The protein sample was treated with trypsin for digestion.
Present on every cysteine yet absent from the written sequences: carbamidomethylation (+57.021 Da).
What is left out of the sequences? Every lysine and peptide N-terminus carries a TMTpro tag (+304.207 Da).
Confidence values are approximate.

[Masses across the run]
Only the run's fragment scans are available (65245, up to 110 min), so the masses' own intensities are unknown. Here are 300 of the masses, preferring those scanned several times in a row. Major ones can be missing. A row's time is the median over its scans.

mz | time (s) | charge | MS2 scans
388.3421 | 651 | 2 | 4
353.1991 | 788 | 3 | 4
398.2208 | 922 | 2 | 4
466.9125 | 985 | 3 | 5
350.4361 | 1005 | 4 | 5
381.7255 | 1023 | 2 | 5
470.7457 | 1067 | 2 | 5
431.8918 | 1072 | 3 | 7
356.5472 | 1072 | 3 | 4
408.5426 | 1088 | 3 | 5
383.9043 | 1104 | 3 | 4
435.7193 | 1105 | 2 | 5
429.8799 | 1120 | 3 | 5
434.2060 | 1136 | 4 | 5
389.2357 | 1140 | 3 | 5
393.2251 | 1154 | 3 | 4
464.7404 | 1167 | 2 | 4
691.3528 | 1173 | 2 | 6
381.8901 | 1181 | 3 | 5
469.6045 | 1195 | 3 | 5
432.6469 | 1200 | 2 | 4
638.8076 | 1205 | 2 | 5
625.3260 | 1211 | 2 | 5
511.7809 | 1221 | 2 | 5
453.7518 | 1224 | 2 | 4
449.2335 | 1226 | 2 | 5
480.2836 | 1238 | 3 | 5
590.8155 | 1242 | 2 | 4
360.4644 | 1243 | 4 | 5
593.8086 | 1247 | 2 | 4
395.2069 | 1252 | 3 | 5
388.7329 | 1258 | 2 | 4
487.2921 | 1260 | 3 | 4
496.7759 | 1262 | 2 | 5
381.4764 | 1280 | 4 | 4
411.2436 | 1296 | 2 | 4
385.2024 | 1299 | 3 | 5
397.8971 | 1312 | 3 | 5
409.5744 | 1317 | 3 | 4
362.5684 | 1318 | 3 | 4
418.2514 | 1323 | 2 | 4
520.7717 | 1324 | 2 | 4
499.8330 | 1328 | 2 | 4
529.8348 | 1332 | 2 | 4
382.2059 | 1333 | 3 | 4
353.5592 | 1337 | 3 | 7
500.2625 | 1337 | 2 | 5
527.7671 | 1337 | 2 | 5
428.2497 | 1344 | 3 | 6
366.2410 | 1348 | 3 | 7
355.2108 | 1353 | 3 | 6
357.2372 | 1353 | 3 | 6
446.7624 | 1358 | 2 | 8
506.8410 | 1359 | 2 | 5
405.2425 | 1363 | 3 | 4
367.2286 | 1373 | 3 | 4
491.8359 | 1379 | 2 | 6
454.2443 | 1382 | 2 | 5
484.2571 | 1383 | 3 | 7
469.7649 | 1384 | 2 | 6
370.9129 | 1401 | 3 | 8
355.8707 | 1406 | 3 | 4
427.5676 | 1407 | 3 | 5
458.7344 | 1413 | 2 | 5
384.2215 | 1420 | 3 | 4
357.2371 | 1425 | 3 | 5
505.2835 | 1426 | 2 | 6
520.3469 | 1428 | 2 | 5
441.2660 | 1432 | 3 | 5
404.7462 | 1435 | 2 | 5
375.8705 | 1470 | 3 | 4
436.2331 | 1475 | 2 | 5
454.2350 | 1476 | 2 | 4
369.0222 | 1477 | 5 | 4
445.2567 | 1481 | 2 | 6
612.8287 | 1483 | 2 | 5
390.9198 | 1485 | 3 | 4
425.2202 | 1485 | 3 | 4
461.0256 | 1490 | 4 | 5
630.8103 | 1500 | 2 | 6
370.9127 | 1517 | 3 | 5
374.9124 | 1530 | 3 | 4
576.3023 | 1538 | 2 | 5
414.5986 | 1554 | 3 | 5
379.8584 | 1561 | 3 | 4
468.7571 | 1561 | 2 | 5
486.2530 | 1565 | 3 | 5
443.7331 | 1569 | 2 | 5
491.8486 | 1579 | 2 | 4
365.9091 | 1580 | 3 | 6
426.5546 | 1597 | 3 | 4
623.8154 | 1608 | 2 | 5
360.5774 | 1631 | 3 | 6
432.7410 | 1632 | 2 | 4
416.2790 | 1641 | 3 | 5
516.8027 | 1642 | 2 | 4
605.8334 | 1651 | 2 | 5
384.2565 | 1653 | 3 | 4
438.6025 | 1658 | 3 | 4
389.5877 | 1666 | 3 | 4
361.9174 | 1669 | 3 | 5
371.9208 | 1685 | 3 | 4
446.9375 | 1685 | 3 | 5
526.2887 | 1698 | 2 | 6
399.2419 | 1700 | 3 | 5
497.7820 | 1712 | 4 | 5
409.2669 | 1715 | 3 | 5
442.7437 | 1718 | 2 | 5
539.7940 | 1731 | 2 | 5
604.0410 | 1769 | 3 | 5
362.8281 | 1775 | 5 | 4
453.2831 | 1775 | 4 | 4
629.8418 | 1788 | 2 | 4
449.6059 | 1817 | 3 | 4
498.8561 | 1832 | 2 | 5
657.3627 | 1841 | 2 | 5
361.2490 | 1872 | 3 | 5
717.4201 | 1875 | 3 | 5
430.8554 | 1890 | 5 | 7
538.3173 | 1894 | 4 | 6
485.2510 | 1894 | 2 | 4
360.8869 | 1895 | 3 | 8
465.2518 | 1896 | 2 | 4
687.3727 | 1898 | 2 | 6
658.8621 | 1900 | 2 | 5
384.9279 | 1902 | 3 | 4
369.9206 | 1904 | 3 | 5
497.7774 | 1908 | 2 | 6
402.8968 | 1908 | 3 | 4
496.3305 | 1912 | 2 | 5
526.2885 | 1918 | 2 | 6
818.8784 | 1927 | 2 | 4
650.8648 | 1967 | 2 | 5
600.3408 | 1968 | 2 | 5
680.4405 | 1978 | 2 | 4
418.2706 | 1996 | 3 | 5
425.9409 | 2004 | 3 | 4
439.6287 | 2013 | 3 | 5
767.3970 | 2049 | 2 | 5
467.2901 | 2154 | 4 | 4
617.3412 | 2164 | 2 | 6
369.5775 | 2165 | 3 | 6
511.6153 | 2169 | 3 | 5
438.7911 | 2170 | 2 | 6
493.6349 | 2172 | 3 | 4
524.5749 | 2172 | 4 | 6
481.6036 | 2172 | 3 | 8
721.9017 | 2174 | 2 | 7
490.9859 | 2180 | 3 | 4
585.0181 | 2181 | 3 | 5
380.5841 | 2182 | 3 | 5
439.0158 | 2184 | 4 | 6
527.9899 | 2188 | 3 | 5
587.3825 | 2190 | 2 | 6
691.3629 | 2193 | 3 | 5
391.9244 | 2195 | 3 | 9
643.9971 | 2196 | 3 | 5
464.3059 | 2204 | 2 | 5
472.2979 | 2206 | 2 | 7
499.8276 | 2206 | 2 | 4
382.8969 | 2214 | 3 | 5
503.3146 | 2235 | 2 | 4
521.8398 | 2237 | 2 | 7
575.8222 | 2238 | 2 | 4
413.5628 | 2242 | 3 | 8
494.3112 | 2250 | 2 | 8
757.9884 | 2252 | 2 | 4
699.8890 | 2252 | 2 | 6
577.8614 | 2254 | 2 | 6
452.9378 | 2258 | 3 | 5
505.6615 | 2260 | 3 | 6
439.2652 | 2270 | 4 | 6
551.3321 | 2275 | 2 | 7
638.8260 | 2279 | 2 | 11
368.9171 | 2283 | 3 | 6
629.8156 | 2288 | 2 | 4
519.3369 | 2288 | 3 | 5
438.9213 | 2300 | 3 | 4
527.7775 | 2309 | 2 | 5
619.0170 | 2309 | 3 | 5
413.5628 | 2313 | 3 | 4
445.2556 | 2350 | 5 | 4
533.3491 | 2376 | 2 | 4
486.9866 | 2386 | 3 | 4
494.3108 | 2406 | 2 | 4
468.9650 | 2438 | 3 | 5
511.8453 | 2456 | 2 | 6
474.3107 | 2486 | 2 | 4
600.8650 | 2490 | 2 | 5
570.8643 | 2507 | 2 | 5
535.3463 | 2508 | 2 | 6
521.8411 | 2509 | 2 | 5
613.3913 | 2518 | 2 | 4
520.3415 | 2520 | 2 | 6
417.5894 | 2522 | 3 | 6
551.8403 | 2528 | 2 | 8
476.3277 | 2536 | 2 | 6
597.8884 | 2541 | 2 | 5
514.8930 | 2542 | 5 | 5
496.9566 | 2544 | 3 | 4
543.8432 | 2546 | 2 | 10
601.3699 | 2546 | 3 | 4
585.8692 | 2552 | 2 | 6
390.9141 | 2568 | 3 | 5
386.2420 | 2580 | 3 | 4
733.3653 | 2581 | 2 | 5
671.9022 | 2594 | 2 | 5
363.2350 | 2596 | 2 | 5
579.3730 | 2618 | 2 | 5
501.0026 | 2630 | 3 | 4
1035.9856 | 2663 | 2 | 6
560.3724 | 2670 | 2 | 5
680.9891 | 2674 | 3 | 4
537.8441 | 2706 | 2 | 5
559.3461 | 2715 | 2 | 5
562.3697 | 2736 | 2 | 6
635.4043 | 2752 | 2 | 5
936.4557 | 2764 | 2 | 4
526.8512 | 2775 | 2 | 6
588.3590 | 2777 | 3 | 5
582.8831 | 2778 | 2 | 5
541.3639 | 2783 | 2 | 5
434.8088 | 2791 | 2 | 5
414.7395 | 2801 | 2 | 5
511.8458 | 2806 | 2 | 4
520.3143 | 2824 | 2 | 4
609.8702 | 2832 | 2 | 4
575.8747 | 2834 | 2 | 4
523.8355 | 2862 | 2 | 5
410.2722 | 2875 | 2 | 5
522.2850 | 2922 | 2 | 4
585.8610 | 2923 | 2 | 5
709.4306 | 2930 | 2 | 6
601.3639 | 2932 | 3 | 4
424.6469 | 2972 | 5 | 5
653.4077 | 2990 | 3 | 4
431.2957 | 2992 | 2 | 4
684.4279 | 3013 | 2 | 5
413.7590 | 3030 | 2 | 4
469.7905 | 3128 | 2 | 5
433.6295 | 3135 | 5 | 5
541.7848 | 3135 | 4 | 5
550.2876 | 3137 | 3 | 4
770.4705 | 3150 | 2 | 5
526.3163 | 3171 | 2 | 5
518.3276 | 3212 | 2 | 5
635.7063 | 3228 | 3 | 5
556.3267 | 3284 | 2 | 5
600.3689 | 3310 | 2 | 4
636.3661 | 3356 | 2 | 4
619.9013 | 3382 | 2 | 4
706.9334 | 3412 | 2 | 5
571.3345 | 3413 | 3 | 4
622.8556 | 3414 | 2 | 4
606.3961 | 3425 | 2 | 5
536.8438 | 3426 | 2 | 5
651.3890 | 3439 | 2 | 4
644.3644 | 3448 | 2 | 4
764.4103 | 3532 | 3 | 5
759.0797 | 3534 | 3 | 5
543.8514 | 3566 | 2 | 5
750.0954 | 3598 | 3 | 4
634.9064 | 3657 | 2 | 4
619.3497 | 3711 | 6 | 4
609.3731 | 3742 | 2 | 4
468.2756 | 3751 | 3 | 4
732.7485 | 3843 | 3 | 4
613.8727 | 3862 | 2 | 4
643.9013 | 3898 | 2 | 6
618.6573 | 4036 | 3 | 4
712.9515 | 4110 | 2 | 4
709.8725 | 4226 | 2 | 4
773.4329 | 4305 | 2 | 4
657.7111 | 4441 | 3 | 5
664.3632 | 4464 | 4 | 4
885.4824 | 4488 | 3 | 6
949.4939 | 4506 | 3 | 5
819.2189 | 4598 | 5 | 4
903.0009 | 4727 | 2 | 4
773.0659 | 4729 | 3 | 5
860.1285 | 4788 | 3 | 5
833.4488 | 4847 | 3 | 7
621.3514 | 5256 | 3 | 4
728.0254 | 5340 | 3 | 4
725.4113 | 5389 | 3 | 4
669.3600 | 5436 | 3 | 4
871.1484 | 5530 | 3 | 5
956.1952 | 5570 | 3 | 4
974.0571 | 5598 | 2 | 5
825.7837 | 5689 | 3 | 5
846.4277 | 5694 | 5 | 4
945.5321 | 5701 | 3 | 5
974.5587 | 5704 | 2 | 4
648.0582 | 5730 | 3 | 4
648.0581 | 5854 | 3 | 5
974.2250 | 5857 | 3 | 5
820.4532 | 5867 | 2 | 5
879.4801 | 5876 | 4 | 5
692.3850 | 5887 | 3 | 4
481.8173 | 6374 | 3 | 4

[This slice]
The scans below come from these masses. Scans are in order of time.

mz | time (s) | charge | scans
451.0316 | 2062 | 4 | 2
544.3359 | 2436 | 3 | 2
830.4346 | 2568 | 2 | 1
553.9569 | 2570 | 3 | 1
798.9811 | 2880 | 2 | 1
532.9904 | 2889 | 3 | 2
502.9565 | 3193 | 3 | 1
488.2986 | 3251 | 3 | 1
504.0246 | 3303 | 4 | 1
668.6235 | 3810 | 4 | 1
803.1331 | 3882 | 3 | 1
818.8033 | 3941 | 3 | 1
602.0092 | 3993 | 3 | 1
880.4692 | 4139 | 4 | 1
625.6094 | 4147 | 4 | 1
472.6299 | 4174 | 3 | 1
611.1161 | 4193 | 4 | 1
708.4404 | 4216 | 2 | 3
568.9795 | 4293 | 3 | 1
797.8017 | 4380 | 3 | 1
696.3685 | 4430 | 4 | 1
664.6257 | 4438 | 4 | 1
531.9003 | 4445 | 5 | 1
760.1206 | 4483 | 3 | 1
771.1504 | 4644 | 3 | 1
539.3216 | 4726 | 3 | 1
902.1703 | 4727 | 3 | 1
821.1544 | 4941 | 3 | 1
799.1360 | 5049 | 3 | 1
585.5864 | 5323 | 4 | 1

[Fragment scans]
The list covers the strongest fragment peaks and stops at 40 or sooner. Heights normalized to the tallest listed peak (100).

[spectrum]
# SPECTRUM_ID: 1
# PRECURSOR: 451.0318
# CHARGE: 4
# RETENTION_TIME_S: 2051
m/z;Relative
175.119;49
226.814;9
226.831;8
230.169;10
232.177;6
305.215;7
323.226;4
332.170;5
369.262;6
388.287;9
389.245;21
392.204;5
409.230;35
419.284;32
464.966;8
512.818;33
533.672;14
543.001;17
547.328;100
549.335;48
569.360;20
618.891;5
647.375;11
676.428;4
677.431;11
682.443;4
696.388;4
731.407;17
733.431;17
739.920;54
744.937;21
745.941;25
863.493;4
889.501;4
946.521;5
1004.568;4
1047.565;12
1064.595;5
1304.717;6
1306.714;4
Fragment annotation:
175.12 y1
305.22 tag ion
369.26 b1^2
389.25 y6^2
392.20 y3-NH3
409.23 y3
464.97 b7^3
512.82 b4^2
543.00 b9^3
569.36 b5^2
618.89 b6^2
647.38 y5-NH3
889.50 y7-NH3
946.52 y8-NH3
1047.57 y9-NH3
1064.60 y9
Proposed sequence: KTGELVRPHR
Confidence: 99%

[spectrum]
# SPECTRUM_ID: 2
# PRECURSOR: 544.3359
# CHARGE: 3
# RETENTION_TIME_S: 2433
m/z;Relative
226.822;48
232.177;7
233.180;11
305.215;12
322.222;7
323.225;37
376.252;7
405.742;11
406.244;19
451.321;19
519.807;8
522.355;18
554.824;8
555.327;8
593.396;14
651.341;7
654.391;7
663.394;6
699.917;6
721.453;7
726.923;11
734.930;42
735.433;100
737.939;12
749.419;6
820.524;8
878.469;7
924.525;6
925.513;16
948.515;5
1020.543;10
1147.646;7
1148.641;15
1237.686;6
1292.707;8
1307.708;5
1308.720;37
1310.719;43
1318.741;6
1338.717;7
Fragment annotation: none made
Proposed sequence: no reliable match

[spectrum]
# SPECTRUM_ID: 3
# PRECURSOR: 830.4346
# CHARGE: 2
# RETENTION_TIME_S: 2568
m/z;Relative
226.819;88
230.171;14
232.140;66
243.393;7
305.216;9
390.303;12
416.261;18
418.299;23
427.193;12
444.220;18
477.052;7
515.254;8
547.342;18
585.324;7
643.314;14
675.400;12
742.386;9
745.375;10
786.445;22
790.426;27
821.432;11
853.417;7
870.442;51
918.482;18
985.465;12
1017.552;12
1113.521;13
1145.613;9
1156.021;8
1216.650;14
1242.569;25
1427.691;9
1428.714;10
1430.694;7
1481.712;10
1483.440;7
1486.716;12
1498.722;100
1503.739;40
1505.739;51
Fragment annotation:
232.14 y2
305.22 tag ion
390.30 a1
418.30 b1
427.19 y4-NH3
444.22 y4
515.25 y5
547.34 b2
643.31 y6
675.40 b3
742.39 y7
790.43 b4
821.43 prec-H2O^2
853.42 y8-NH3
870.44 y8
918.48 b5
985.47 y9
1017.55 b6
1113.52 y10
1145.61 b7
1216.65 b8
1242.57 y11
1428.71 b10
Proposed sequence: IEQDQVQAPDGR
Confidence: 99%

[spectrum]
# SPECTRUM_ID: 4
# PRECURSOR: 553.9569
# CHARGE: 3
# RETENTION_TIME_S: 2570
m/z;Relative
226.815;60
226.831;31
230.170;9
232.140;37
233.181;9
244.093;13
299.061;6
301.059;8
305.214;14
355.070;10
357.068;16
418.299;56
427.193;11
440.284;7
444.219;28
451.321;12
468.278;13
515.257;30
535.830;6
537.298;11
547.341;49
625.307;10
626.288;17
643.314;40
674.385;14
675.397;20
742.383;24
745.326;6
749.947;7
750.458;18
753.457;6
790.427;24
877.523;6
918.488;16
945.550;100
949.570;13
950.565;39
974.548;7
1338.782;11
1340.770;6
The same neutral mass as scan 3, at another charge and at about the same time. Shared peaks include that scan's b3, b4, b5, y2, y4, y5, y6 and y7.
Fragment annotation:
232.14 y2
244.09 int(QD)
305.21 tag ion
418.30 b1
427.19 y4-NH3
444.22 y4
515.26 y5
547.34 b2
625.31 y6-H2O
626.29 y6-NH3
643.31 y6
675.40 b3
742.38 y7
790.43 b4
918.49 b5
Proposed sequence: IEQDQVQAPDGR
Confidence: 99%

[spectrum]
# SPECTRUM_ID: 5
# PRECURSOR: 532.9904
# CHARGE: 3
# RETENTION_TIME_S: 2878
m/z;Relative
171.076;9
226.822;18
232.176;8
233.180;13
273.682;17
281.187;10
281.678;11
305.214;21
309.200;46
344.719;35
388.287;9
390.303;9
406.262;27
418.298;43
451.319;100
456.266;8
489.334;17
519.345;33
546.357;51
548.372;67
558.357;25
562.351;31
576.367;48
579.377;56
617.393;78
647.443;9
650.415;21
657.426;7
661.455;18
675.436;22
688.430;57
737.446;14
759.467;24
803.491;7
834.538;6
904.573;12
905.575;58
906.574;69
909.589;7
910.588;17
Fragment annotation:
281.68 y2-NH3^2
305.21 tag ion
390.30 a1
418.30 b1
451.32 y1
546.36 b2
562.35 y2-NH3
579.38 y2
617.39 b3
650.42 y3
688.43 b4
737.45 y4
759.47 b5
Proposed sequence: LQAAATSAQK
Confidence: 99%

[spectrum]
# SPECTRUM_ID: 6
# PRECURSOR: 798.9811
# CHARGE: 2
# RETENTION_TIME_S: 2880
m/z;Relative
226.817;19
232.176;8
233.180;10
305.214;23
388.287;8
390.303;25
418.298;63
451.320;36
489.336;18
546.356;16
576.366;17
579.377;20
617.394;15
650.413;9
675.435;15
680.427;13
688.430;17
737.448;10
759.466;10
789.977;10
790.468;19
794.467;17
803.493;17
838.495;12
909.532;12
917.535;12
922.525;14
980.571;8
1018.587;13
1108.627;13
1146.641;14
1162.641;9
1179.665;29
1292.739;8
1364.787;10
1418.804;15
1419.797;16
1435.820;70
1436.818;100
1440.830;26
The same neutral mass as scan 5, in a different charge state and at about the same time. Shared peaks include scan 5's b2, b3, b4, b5, y1, y2, y3 and y4.
Fragment annotation:
305.21 tag ion
390.30 a1
418.30 b1
451.32 y1
546.36 b2
579.38 y2
617.39 b3
650.41 y3
688.43 b4
737.45 y4
759.47 b5
789.98 prec-H2O^2
790.47 prec-NH3^2
838.50 y5
909.53 y6
980.57 y7
1018.59 b8
1146.64 b9
1162.64 y9-NH3
1179.67 y9
Proposed sequence: LQAAATSAQK
Confidence: 99%

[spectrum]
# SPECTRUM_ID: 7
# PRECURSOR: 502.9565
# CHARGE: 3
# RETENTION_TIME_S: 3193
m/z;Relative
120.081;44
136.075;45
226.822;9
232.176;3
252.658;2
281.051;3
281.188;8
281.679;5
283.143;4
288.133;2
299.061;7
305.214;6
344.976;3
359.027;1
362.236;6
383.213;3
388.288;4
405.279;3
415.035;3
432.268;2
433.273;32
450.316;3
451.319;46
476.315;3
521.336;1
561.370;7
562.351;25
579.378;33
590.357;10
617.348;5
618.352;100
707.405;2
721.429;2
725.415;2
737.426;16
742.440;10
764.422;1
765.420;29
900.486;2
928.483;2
Fragment annotation:
120.08 immonium F
136.08 immonium Y
281.68 y2-NH3^2
305.21 tag ion
362.24 b1
405.28 a2
433.27 b2
451.32 y1
476.32 a3
561.37 y2-H2O
562.35 y2-NH3
579.38 y2
590.36 a4
618.35 b4
725.42 y3-NH3
737.43 a5
742.44 y3
765.42 b5
900.49 a6
928.48 b6
Proposed sequence: GAANFYQK
Confidence: 99%

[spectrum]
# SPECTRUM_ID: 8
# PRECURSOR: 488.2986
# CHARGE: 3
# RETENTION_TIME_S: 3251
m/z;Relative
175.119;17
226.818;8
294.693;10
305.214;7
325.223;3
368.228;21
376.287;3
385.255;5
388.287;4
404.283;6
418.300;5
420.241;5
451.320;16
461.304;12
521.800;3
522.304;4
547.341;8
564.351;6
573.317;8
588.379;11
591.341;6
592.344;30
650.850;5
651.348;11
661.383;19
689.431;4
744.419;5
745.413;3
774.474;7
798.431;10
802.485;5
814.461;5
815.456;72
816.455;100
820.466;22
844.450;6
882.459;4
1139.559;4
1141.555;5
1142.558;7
Fragment annotation:
294.69 y2^2
305.21 tag ion
418.30 b1
451.32 y1
547.34 b2
588.38 y2
661.38 b3
689.43 y3
774.47 b4
Proposed sequence: LQ[Deamidated]NLTHK
Confidence: 95%

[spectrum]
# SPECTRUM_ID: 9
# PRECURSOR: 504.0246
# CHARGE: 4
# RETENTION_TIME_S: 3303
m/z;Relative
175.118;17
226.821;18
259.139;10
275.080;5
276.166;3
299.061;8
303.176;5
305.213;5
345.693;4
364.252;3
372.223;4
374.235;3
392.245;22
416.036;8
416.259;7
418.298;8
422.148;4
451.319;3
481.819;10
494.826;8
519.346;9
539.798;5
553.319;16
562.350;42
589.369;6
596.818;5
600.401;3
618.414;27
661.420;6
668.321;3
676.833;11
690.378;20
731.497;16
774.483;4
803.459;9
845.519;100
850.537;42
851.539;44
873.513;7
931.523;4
Fragment annotation:
175.12 y1
303.18 y2
305.21 tag ion
345.69 y5^2
364.25 a1
392.25 b1
416.26 y3
422.15 int(CNF)
539.80 y8^2
553.32 y4
562.35 b3
596.82 y9^2
661.42 b4
668.32 y10-NH3^2
676.83 y10^2
690.38 y5
803.46 y6
931.52 y7
Proposed sequence: SIGVCNFQIHHLQR
Confidence: 99%

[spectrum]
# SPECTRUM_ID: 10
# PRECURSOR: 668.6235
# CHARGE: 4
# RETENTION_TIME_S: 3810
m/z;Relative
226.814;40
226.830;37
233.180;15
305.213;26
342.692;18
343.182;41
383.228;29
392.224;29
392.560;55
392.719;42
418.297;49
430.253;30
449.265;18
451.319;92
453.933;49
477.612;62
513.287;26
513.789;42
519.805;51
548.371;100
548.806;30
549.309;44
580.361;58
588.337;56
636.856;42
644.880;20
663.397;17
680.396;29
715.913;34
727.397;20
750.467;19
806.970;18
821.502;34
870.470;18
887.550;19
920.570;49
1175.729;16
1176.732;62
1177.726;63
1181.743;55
Fragment annotation:
305.21 tag ion
392.56 b5^3
430.25 b6^3
451.32 y1
453.93 b7^3
477.61 b8^3
519.81 b4^2
580.36 y2
588.34 b5^2
644.88 b6^2
663.40 y3-CH4SO
680.40 b7^2
715.91 b8^2
727.40 y3
806.97 b10-H2O^2
Proposed sequence: GEKDHLAALSQWM[Oxidation]EK
Confidence: 99%

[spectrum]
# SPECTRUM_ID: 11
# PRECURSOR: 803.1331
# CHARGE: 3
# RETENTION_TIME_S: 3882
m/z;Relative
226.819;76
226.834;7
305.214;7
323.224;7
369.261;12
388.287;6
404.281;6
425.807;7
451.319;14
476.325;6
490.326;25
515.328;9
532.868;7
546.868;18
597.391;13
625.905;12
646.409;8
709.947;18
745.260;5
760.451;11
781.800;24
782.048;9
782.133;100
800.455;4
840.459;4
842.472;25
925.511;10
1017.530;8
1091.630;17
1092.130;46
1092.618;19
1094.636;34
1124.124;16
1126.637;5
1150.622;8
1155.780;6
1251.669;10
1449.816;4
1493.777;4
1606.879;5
Fragment annotation:
305.21 tag ion
369.26 b1^2
425.81 b2^2
490.33 b3^2
515.33 y4
546.87 b4^2
597.39 b5^2
625.91 b6^2
709.95 b8^2
781.80 prec-CH4SO^3
842.47 y7
925.51 y8-CH4SO
1150.62 y11-CH4SO
1251.67 y12-CH4SO
1606.88 y15-CH4SO
Proposed sequence: KIEITGPAM[Oxidation]PTEVQLR
Confidence: 99%

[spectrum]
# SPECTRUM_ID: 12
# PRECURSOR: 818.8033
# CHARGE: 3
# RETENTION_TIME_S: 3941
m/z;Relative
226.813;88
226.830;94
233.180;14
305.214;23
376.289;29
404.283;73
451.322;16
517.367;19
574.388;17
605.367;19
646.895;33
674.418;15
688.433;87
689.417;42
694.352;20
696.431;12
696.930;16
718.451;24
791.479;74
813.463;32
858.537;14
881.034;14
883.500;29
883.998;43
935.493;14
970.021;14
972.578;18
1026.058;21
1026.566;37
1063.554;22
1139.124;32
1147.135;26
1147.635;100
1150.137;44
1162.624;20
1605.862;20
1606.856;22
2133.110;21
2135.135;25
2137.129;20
Fragment annotation:
305.21 tag ion
376.29 a1
404.28 b1
517.37 b2
574.39 b3
646.90 b7^2
689.42 b4
694.35 y5
696.43 b8^2
696.93 b8^2 M+1
881.03 b11^2
883.50 y12^2
884.00 y12^2 M+1
935.49 y7
1026.06 y15^2
1026.57 y15^2 M+1
1063.55 y8
1162.62 y9
Proposed sequence: VIGDGNKVQQIQYLDR
Confidence: 99%

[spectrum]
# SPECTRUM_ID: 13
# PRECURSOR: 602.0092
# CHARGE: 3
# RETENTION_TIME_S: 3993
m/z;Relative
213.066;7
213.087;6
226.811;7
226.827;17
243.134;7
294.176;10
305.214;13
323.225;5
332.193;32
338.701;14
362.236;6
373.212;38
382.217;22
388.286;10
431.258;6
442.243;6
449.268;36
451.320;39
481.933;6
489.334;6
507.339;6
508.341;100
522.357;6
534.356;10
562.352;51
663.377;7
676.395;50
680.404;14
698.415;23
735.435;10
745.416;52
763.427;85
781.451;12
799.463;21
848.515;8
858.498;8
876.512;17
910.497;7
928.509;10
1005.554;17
Fragment annotation:
243.13 int(LE)
305.21 tag ion
362.24 b1
431.26 b2-H2O
449.27 b2
451.32 y1
508.34 y2
534.36 a3
562.35 b3
676.40 b4
680.40 y3-H2O
698.42 y3
735.44 a5
745.42 b5-H2O
763.43 b5
781.45 y4-H2O
799.46 y4
848.52 a6
858.50 b6-H2O
876.51 b6
910.50 y5-H2O
928.51 y5
1005.55 b7
Proposed sequence: GSINSLETW[Trp->Kynurenin]GK
Confidence: 90%

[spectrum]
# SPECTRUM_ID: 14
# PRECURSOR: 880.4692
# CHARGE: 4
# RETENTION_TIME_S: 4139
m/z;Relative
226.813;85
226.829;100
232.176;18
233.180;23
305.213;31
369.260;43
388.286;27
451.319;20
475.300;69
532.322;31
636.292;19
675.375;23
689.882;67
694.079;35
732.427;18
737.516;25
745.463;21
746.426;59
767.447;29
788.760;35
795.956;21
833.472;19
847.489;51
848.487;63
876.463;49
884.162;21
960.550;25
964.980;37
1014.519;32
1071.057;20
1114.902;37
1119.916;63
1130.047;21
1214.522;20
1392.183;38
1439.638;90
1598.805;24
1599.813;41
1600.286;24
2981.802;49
Fragment annotation:
305.21 tag ion
369.26 b1^2
475.30 b3^2
532.32 b4^2
636.29 y5
689.88 b6^2
694.08 b10^3
737.52 b1
746.43 b7^2
795.96 b8^2
964.98 y14^2
1014.52 y15^2
1071.06 y16^2
1214.52 y10
1439.64 y12
Proposed sequence: KPDNWEIVGKPQSQEAYGCMLR
Confidence: 90%

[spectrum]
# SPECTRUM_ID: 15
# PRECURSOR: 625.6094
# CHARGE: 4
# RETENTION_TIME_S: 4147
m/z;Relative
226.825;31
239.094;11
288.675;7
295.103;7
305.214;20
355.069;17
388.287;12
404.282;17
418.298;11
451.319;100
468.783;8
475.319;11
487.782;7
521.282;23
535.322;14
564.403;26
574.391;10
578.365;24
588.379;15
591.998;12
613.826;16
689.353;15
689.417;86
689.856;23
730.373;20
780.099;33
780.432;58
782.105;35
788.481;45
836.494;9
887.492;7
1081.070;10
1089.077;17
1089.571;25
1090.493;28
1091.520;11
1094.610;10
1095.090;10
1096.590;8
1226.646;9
Fragment annotation:
288.68 b2^2
305.21 tag ion
451.32 y1
592.00 b9^3
613.83 b7^2
887.49 b9^2
1226.65 b7
Proposed sequence: RDIQFFDKDFQK
Confidence: 90%
Probable second peptide in the scan: LGVDVYAVSTDTHFTHK (4+, m/z 625.34): b2 475.32, b3 574.39, y2 588.38, b4 689.42, b5 788.48, y4 836.49

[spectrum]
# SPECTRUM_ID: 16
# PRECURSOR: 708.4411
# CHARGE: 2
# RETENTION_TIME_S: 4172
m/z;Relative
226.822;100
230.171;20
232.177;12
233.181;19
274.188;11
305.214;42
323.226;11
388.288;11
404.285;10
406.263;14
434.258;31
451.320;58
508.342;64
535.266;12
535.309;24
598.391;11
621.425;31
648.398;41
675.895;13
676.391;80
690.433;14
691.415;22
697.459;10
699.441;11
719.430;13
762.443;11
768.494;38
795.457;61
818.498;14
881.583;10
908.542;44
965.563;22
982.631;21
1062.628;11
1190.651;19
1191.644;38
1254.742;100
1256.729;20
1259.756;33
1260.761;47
Fragment annotation:
305.21 tag ion
406.26 a1
434.26 b1
451.32 y1
508.34 y2
535.31 b2
621.43 y3
699.44 prec-H2O^2
768.49 y4
795.46 b4
881.58 y5
908.54 b5
965.56 b6
982.63 y6
Proposed sequence: ETIFIGK
Confidence: 99%

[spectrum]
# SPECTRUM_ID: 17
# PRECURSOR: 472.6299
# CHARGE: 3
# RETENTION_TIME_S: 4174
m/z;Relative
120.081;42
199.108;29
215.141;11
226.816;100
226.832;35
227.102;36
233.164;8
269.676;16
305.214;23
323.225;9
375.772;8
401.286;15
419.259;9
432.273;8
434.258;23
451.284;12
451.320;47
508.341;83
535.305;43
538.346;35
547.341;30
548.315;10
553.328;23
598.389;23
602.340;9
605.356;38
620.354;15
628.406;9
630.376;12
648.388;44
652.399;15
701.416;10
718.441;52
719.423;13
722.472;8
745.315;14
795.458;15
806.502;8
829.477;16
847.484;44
The same neutral mass as scan 16, in a different charge state and at about the same time. Recurring here: scan 16's b1, b2, b4, y1 and y2.
Fragment annotation:
120.08 immonium F
305.21 tag ion
434.26 b1
451.32 y1
508.34 y2
535.31 b2
630.38 b3-H2O
648.39 b3
795.46 b4
Proposed sequence: ETIFIGK
Confidence: 99%

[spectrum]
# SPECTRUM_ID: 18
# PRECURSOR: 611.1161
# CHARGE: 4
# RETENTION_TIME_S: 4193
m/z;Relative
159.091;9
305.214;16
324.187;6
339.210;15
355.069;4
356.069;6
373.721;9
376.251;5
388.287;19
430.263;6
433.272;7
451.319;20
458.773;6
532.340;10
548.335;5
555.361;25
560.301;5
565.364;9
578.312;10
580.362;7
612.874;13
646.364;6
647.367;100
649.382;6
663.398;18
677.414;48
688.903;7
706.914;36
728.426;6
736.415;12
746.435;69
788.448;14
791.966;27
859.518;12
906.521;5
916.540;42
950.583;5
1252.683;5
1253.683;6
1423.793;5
Fragment annotation:
305.21 tag ion
339.21 y3^2
376.25 b1
433.27 b2
451.32 y1
532.34 b3
548.34 int(DK)
555.36 y4^2
580.36 y2
612.87 y5^2
647.37 b4
649.38 int(TDK)
663.40 y6^2
677.41 y3
706.91 y7^2
728.43 b5-H2O
736.42 int(STDK)
746.44 b5
791.97 y9^2
859.52 b6
916.54 b7
Proposed sequence: AGVDVLGISTDKPEK
Confidence: 99%

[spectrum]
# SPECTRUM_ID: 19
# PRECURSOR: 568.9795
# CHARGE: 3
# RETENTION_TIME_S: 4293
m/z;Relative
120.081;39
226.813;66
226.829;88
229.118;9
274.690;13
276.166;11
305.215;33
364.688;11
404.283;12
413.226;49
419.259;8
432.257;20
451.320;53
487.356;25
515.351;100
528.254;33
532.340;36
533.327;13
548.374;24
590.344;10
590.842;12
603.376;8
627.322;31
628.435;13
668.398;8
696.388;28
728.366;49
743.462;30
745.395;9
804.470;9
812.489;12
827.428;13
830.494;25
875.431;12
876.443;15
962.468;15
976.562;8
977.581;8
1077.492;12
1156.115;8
Fragment annotation:
120.08 immonium F
229.12 int(LD)
276.17 y2
305.22 tag ion
364.69 y6^2
413.23 y3
487.36 a2
515.35 b2
528.25 y4
627.32 y5
628.44 b3
728.37 y6
743.46 b4
812.49 b5-H2O
830.49 b5
875.43 y7
962.47 y8
1077.49 y9
Proposed sequence: PLLDSFTVDHTR
Confidence: 99%

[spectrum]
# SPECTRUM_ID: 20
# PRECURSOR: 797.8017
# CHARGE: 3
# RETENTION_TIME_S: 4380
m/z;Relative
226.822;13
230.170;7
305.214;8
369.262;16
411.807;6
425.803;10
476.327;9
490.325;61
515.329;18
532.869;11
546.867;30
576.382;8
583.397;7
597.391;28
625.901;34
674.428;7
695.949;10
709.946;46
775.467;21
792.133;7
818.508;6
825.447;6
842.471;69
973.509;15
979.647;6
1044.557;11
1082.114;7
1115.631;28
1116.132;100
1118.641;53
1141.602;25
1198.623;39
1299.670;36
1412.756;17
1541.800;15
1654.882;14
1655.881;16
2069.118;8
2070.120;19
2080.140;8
Compared with scan 11, this peptide measures about 15.99 Da lighter. Recurring here: scan 11's b2^2, b3^2, b4^2, b5^2, b6^2, b8^2, y4 and y7.
Fragment annotation:
305.21 tag ion
369.26 b1^2
425.80 b2^2
490.33 b3^2
515.33 y4
546.87 b4^2
597.39 b5^2
625.90 b6^2
674.43 b7^2
709.95 b8^2
775.47 b9^2
792.13 prec-NH3^3
825.45 y7-NH3
842.47 y7
973.51 y8
979.65 b3
1044.56 y9
1141.60 y10
1198.62 y11
1299.67 y12
1412.76 y13
1541.80 y14
1654.88 y15
1655.88 y15 M+1
Proposed sequence: KIEITGPAMPTEVQLR
Confidence: 99%

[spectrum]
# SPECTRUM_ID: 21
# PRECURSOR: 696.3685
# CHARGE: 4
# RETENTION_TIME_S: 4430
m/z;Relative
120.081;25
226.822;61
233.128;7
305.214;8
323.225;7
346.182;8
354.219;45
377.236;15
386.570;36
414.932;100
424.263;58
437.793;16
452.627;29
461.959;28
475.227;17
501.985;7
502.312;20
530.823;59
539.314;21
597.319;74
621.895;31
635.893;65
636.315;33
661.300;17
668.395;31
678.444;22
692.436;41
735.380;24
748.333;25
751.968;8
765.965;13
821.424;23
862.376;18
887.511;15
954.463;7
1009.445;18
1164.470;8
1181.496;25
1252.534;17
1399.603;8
Fragment annotation:
120.08 immonium F
305.21 tag ion
354.22 b4^3
386.57 b5^3
424.26 b6^3
437.79 b2^2
461.96 b7^3
475.23 y4
502.31 b3^2
530.82 b4^2
635.89 b6^2
661.30 y5
692.44 b7^2
748.33 y6
765.97 b8^2
862.38 y7
887.51 b11^2
1009.45 y8
1164.47 y10-NH3
1181.50 y10
1252.53 y11
1399.60 y12
Proposed sequence: KHEGPLIFAGDFNSWNGER
Confidence: 99%

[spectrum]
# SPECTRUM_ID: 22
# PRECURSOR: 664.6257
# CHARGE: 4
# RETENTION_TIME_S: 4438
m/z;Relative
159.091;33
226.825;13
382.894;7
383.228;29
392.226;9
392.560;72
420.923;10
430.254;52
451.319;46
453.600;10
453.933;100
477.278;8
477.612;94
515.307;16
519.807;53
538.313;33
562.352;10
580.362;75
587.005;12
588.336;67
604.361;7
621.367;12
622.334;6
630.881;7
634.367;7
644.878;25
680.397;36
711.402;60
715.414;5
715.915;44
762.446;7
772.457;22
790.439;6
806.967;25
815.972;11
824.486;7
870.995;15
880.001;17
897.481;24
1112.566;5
Compared with scan 10, this peptide measures about 15.99 Da lighter. Recurring here: scan 10's b6^2, b6^3, b7^2, b7^3, b8^2, b8^3, y1 and y2. Shifted by that mass: scan 10's y3 to 711.40.
Fragment annotation:
159.09 immonium W
392.56 b5^3
430.25 b6^3
451.32 y1
453.93 b7^3
477.61 b8^3
515.31 b9^3
519.81 b4^2
562.35 y2-H2O
580.36 y2
587.01 b11^3
588.34 b5^2
644.88 b6^2
680.40 b7^2
711.40 y3
715.92 b8^2
772.46 b9^2
806.97 b10-H2O^2
815.97 b10^2
871.00 b11-H2O^2
880.00 b11^2
897.48 y4
1112.57 y6
Proposed sequence: GEKDHLAALSQWMEK
Confidence: 99%

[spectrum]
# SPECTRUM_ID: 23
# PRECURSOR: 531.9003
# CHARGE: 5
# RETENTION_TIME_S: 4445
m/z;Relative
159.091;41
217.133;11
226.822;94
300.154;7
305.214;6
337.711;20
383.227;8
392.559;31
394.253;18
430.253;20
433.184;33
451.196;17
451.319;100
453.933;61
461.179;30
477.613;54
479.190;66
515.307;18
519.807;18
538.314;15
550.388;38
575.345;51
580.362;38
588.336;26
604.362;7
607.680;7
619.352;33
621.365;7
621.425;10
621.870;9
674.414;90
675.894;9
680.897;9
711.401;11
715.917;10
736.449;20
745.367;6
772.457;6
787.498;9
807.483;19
Same neutral mass as scan 22, in a different charge state and at about the same time. Recurring here: scan 22's b7^3, b8^2, b8^3, b9^2, b9^3, y1, y2 and y3.
Fragment annotation:
159.09 immonium W
305.21 tag ion
392.56 b5^3
430.25 b6^3
451.32 y1
453.93 b7^3
477.61 b8^3
515.31 b9^3
519.81 b4^2
580.36 y2
588.34 b5^2
711.40 y3
715.92 b8^2
772.46 b9^2
Proposed sequence: GEKDHLAALSQWMEK
Confidence: 99%

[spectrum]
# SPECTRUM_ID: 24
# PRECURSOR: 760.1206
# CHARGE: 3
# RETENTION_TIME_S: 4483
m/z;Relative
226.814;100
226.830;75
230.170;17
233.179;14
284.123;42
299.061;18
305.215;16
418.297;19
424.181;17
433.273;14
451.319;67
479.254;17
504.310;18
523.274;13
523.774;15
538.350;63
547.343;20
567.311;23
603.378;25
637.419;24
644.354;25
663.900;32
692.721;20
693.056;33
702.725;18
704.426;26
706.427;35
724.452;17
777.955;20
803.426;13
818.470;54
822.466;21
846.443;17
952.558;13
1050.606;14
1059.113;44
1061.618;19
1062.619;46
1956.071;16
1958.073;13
Fragment annotation:
305.22 tag ion
451.32 y1
567.31 b2
663.90 b6^2
724.45 y4
777.96 b8^2
952.56 y6
Proposed sequence: FDIVKDEVTATK
Confidence: 90%

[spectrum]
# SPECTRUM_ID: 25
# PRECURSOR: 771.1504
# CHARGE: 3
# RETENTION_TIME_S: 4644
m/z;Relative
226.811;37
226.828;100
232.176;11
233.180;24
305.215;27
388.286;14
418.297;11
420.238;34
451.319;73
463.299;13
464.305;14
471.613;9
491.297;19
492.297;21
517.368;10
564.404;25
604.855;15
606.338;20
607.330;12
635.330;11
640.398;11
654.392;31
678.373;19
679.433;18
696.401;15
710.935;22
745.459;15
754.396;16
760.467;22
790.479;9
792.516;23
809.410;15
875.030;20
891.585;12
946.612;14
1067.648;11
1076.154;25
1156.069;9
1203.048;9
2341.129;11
Fragment annotation:
305.22 tag ion
420.24 b1
451.32 y1
564.40 y2
604.86 b6^2
654.39 b7^2
679.43 y3
710.94 b8^2
760.47 b9^2
792.52 y4
891.59 y5
946.61 y12^2
Proposed sequence: N[Deamidated]GKPTTVIVIDIK
Confidence: 99%

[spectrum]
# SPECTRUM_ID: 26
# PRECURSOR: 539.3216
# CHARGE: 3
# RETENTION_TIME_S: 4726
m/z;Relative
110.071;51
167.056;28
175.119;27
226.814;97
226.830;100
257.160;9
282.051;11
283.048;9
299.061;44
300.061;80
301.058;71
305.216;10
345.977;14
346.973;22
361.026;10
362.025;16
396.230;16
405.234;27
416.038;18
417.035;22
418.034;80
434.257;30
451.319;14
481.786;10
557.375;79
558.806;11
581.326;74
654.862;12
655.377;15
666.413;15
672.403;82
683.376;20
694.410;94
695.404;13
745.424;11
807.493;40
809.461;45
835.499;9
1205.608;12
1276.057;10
Fragment annotation:
110.07 immonium H
175.12 y1
257.16 y2-NH3
305.22 tag ion
405.23 y7^2
434.26 b1
557.38 y5
558.81 b7^2
581.33 b2
655.38 y6-NH3
666.41 a3
672.40 y6
694.41 b3
807.49 b4
809.46 y7
Proposed sequence: EFLIHN[Deamidated]GLLVR
Confidence: 99%

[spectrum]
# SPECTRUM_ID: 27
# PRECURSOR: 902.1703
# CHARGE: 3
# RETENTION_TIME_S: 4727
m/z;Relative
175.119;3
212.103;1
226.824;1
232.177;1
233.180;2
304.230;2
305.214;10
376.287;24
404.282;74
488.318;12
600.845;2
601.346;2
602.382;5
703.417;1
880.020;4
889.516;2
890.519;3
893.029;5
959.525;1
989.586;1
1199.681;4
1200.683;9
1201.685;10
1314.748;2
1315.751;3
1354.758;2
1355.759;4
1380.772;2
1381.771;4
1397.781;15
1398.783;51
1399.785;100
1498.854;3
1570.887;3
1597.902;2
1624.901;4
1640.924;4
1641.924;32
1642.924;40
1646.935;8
Fragment annotation:
175.12 y1
305.21 tag ion
1201.69 b20^2
1355.76 y12
Proposed sequence: GM[Oxidation]RITTNIAALNAQRNLVGSQR
Confidence: 60%

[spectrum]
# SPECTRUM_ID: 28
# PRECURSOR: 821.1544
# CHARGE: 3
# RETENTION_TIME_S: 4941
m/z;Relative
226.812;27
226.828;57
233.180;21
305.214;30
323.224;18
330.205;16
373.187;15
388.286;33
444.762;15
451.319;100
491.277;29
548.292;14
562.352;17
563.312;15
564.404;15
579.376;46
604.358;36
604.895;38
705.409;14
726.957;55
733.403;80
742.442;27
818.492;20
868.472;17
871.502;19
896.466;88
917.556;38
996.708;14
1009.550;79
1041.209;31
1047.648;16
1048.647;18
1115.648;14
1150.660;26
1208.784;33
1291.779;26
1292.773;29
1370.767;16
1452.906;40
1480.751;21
Fragment annotation:
305.21 tag ion
451.32 y1
491.28 b2
564.40 y2
604.36 b3
604.90 y5^2
705.41 a4
726.96 y7^2
733.40 b4
868.47 a5
896.47 b5
996.71 y3
1009.55 b6
1208.78 y5
1452.91 y7
Proposed sequence: GQ[Deamidated]IEYIPFPDKLK
Confidence: 98%

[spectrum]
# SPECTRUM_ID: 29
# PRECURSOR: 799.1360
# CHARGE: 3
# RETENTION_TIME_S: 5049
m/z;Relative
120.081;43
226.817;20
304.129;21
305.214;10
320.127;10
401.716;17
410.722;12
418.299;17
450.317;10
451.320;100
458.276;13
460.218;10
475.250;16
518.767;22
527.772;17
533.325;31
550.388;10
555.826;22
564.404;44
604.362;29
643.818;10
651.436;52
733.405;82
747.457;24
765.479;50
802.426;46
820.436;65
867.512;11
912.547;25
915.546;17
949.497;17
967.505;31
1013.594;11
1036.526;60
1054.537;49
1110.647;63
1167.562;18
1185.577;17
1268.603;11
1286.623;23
Fragment annotation: none made
Proposed sequence: no confident match

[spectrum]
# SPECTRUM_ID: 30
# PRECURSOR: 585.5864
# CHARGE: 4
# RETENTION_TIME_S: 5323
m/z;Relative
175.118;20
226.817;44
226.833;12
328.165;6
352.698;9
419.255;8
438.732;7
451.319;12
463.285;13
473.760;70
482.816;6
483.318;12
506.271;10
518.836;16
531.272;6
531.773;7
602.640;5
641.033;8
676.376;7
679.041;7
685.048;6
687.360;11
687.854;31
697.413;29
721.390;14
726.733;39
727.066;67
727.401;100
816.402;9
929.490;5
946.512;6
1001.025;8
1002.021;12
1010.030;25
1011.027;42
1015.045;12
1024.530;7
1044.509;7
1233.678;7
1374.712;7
Fragment annotation:
175.12 y1
352.70 y5^2
473.76 y7^2
483.32 b3^2
518.84 b4^2
531.27 y8^2
531.77 y8^2 M+1
641.03 b11^3
687.36 y5-NH3
687.85 y11^2
697.41 b7^2
816.40 y6-NH3
929.49 y7-NH3
946.51 y7
1044.51 y8-NH3
1374.71 y11
Proposed sequence: LKDALEDLEREMIR
Confidence: 99%

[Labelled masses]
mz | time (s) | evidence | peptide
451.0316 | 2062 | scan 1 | KTGELVRPHR
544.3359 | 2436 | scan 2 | not assigned
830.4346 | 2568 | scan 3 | IEQDQVQAPDGR
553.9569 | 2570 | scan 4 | IEQDQVQAPDGR
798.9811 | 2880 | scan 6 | LQAAATSAQK
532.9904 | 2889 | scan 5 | LQAAATSAQK
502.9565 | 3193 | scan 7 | GAANFYQK
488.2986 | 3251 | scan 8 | LQ[Deamidated]NLTHK
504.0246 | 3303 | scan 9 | SIGVCNFQIHHLQR
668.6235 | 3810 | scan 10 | GEKDHLAALSQWM[Oxidation]EK
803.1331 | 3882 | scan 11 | KIEITGPAM[Oxidation]PTEVQLR
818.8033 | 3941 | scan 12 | VIGDGNKVQQIQYLDR
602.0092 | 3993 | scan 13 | GSINSLETW[Trp->Kynurenin]GK
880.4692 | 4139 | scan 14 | KPDNWEIVGKPQSQEAYGCMLR
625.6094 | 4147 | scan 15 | RDIQFFDKDFQK
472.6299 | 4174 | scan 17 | ETIFIGK
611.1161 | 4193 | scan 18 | AGVDVLGISTDKPEK
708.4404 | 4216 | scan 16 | ETIFIGK
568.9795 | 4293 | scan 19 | PLLDSFTVDHTR
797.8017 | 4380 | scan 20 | KIEITGPAMPTEVQLR
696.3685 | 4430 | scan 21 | KHEGPLIFAGDFNSWNGER
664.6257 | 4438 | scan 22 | GEKDHLAALSQWMEK
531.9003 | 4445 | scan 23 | GEKDHLAALSQWMEK
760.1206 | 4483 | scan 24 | FDIVKDEVTATK
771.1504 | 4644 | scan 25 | N[Deamidated]GKPTTVIVIDIK
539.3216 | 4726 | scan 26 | EFLIHN[Deamidated]GLLVR
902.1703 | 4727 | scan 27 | GM[Oxidation]RITTNIAALNAQRNLVGSQR (uncertain)
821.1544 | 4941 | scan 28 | GQ[Deamidated]IEYIPFPDKLK
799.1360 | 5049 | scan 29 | not assigned
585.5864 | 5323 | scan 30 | LKDALEDLEREMIR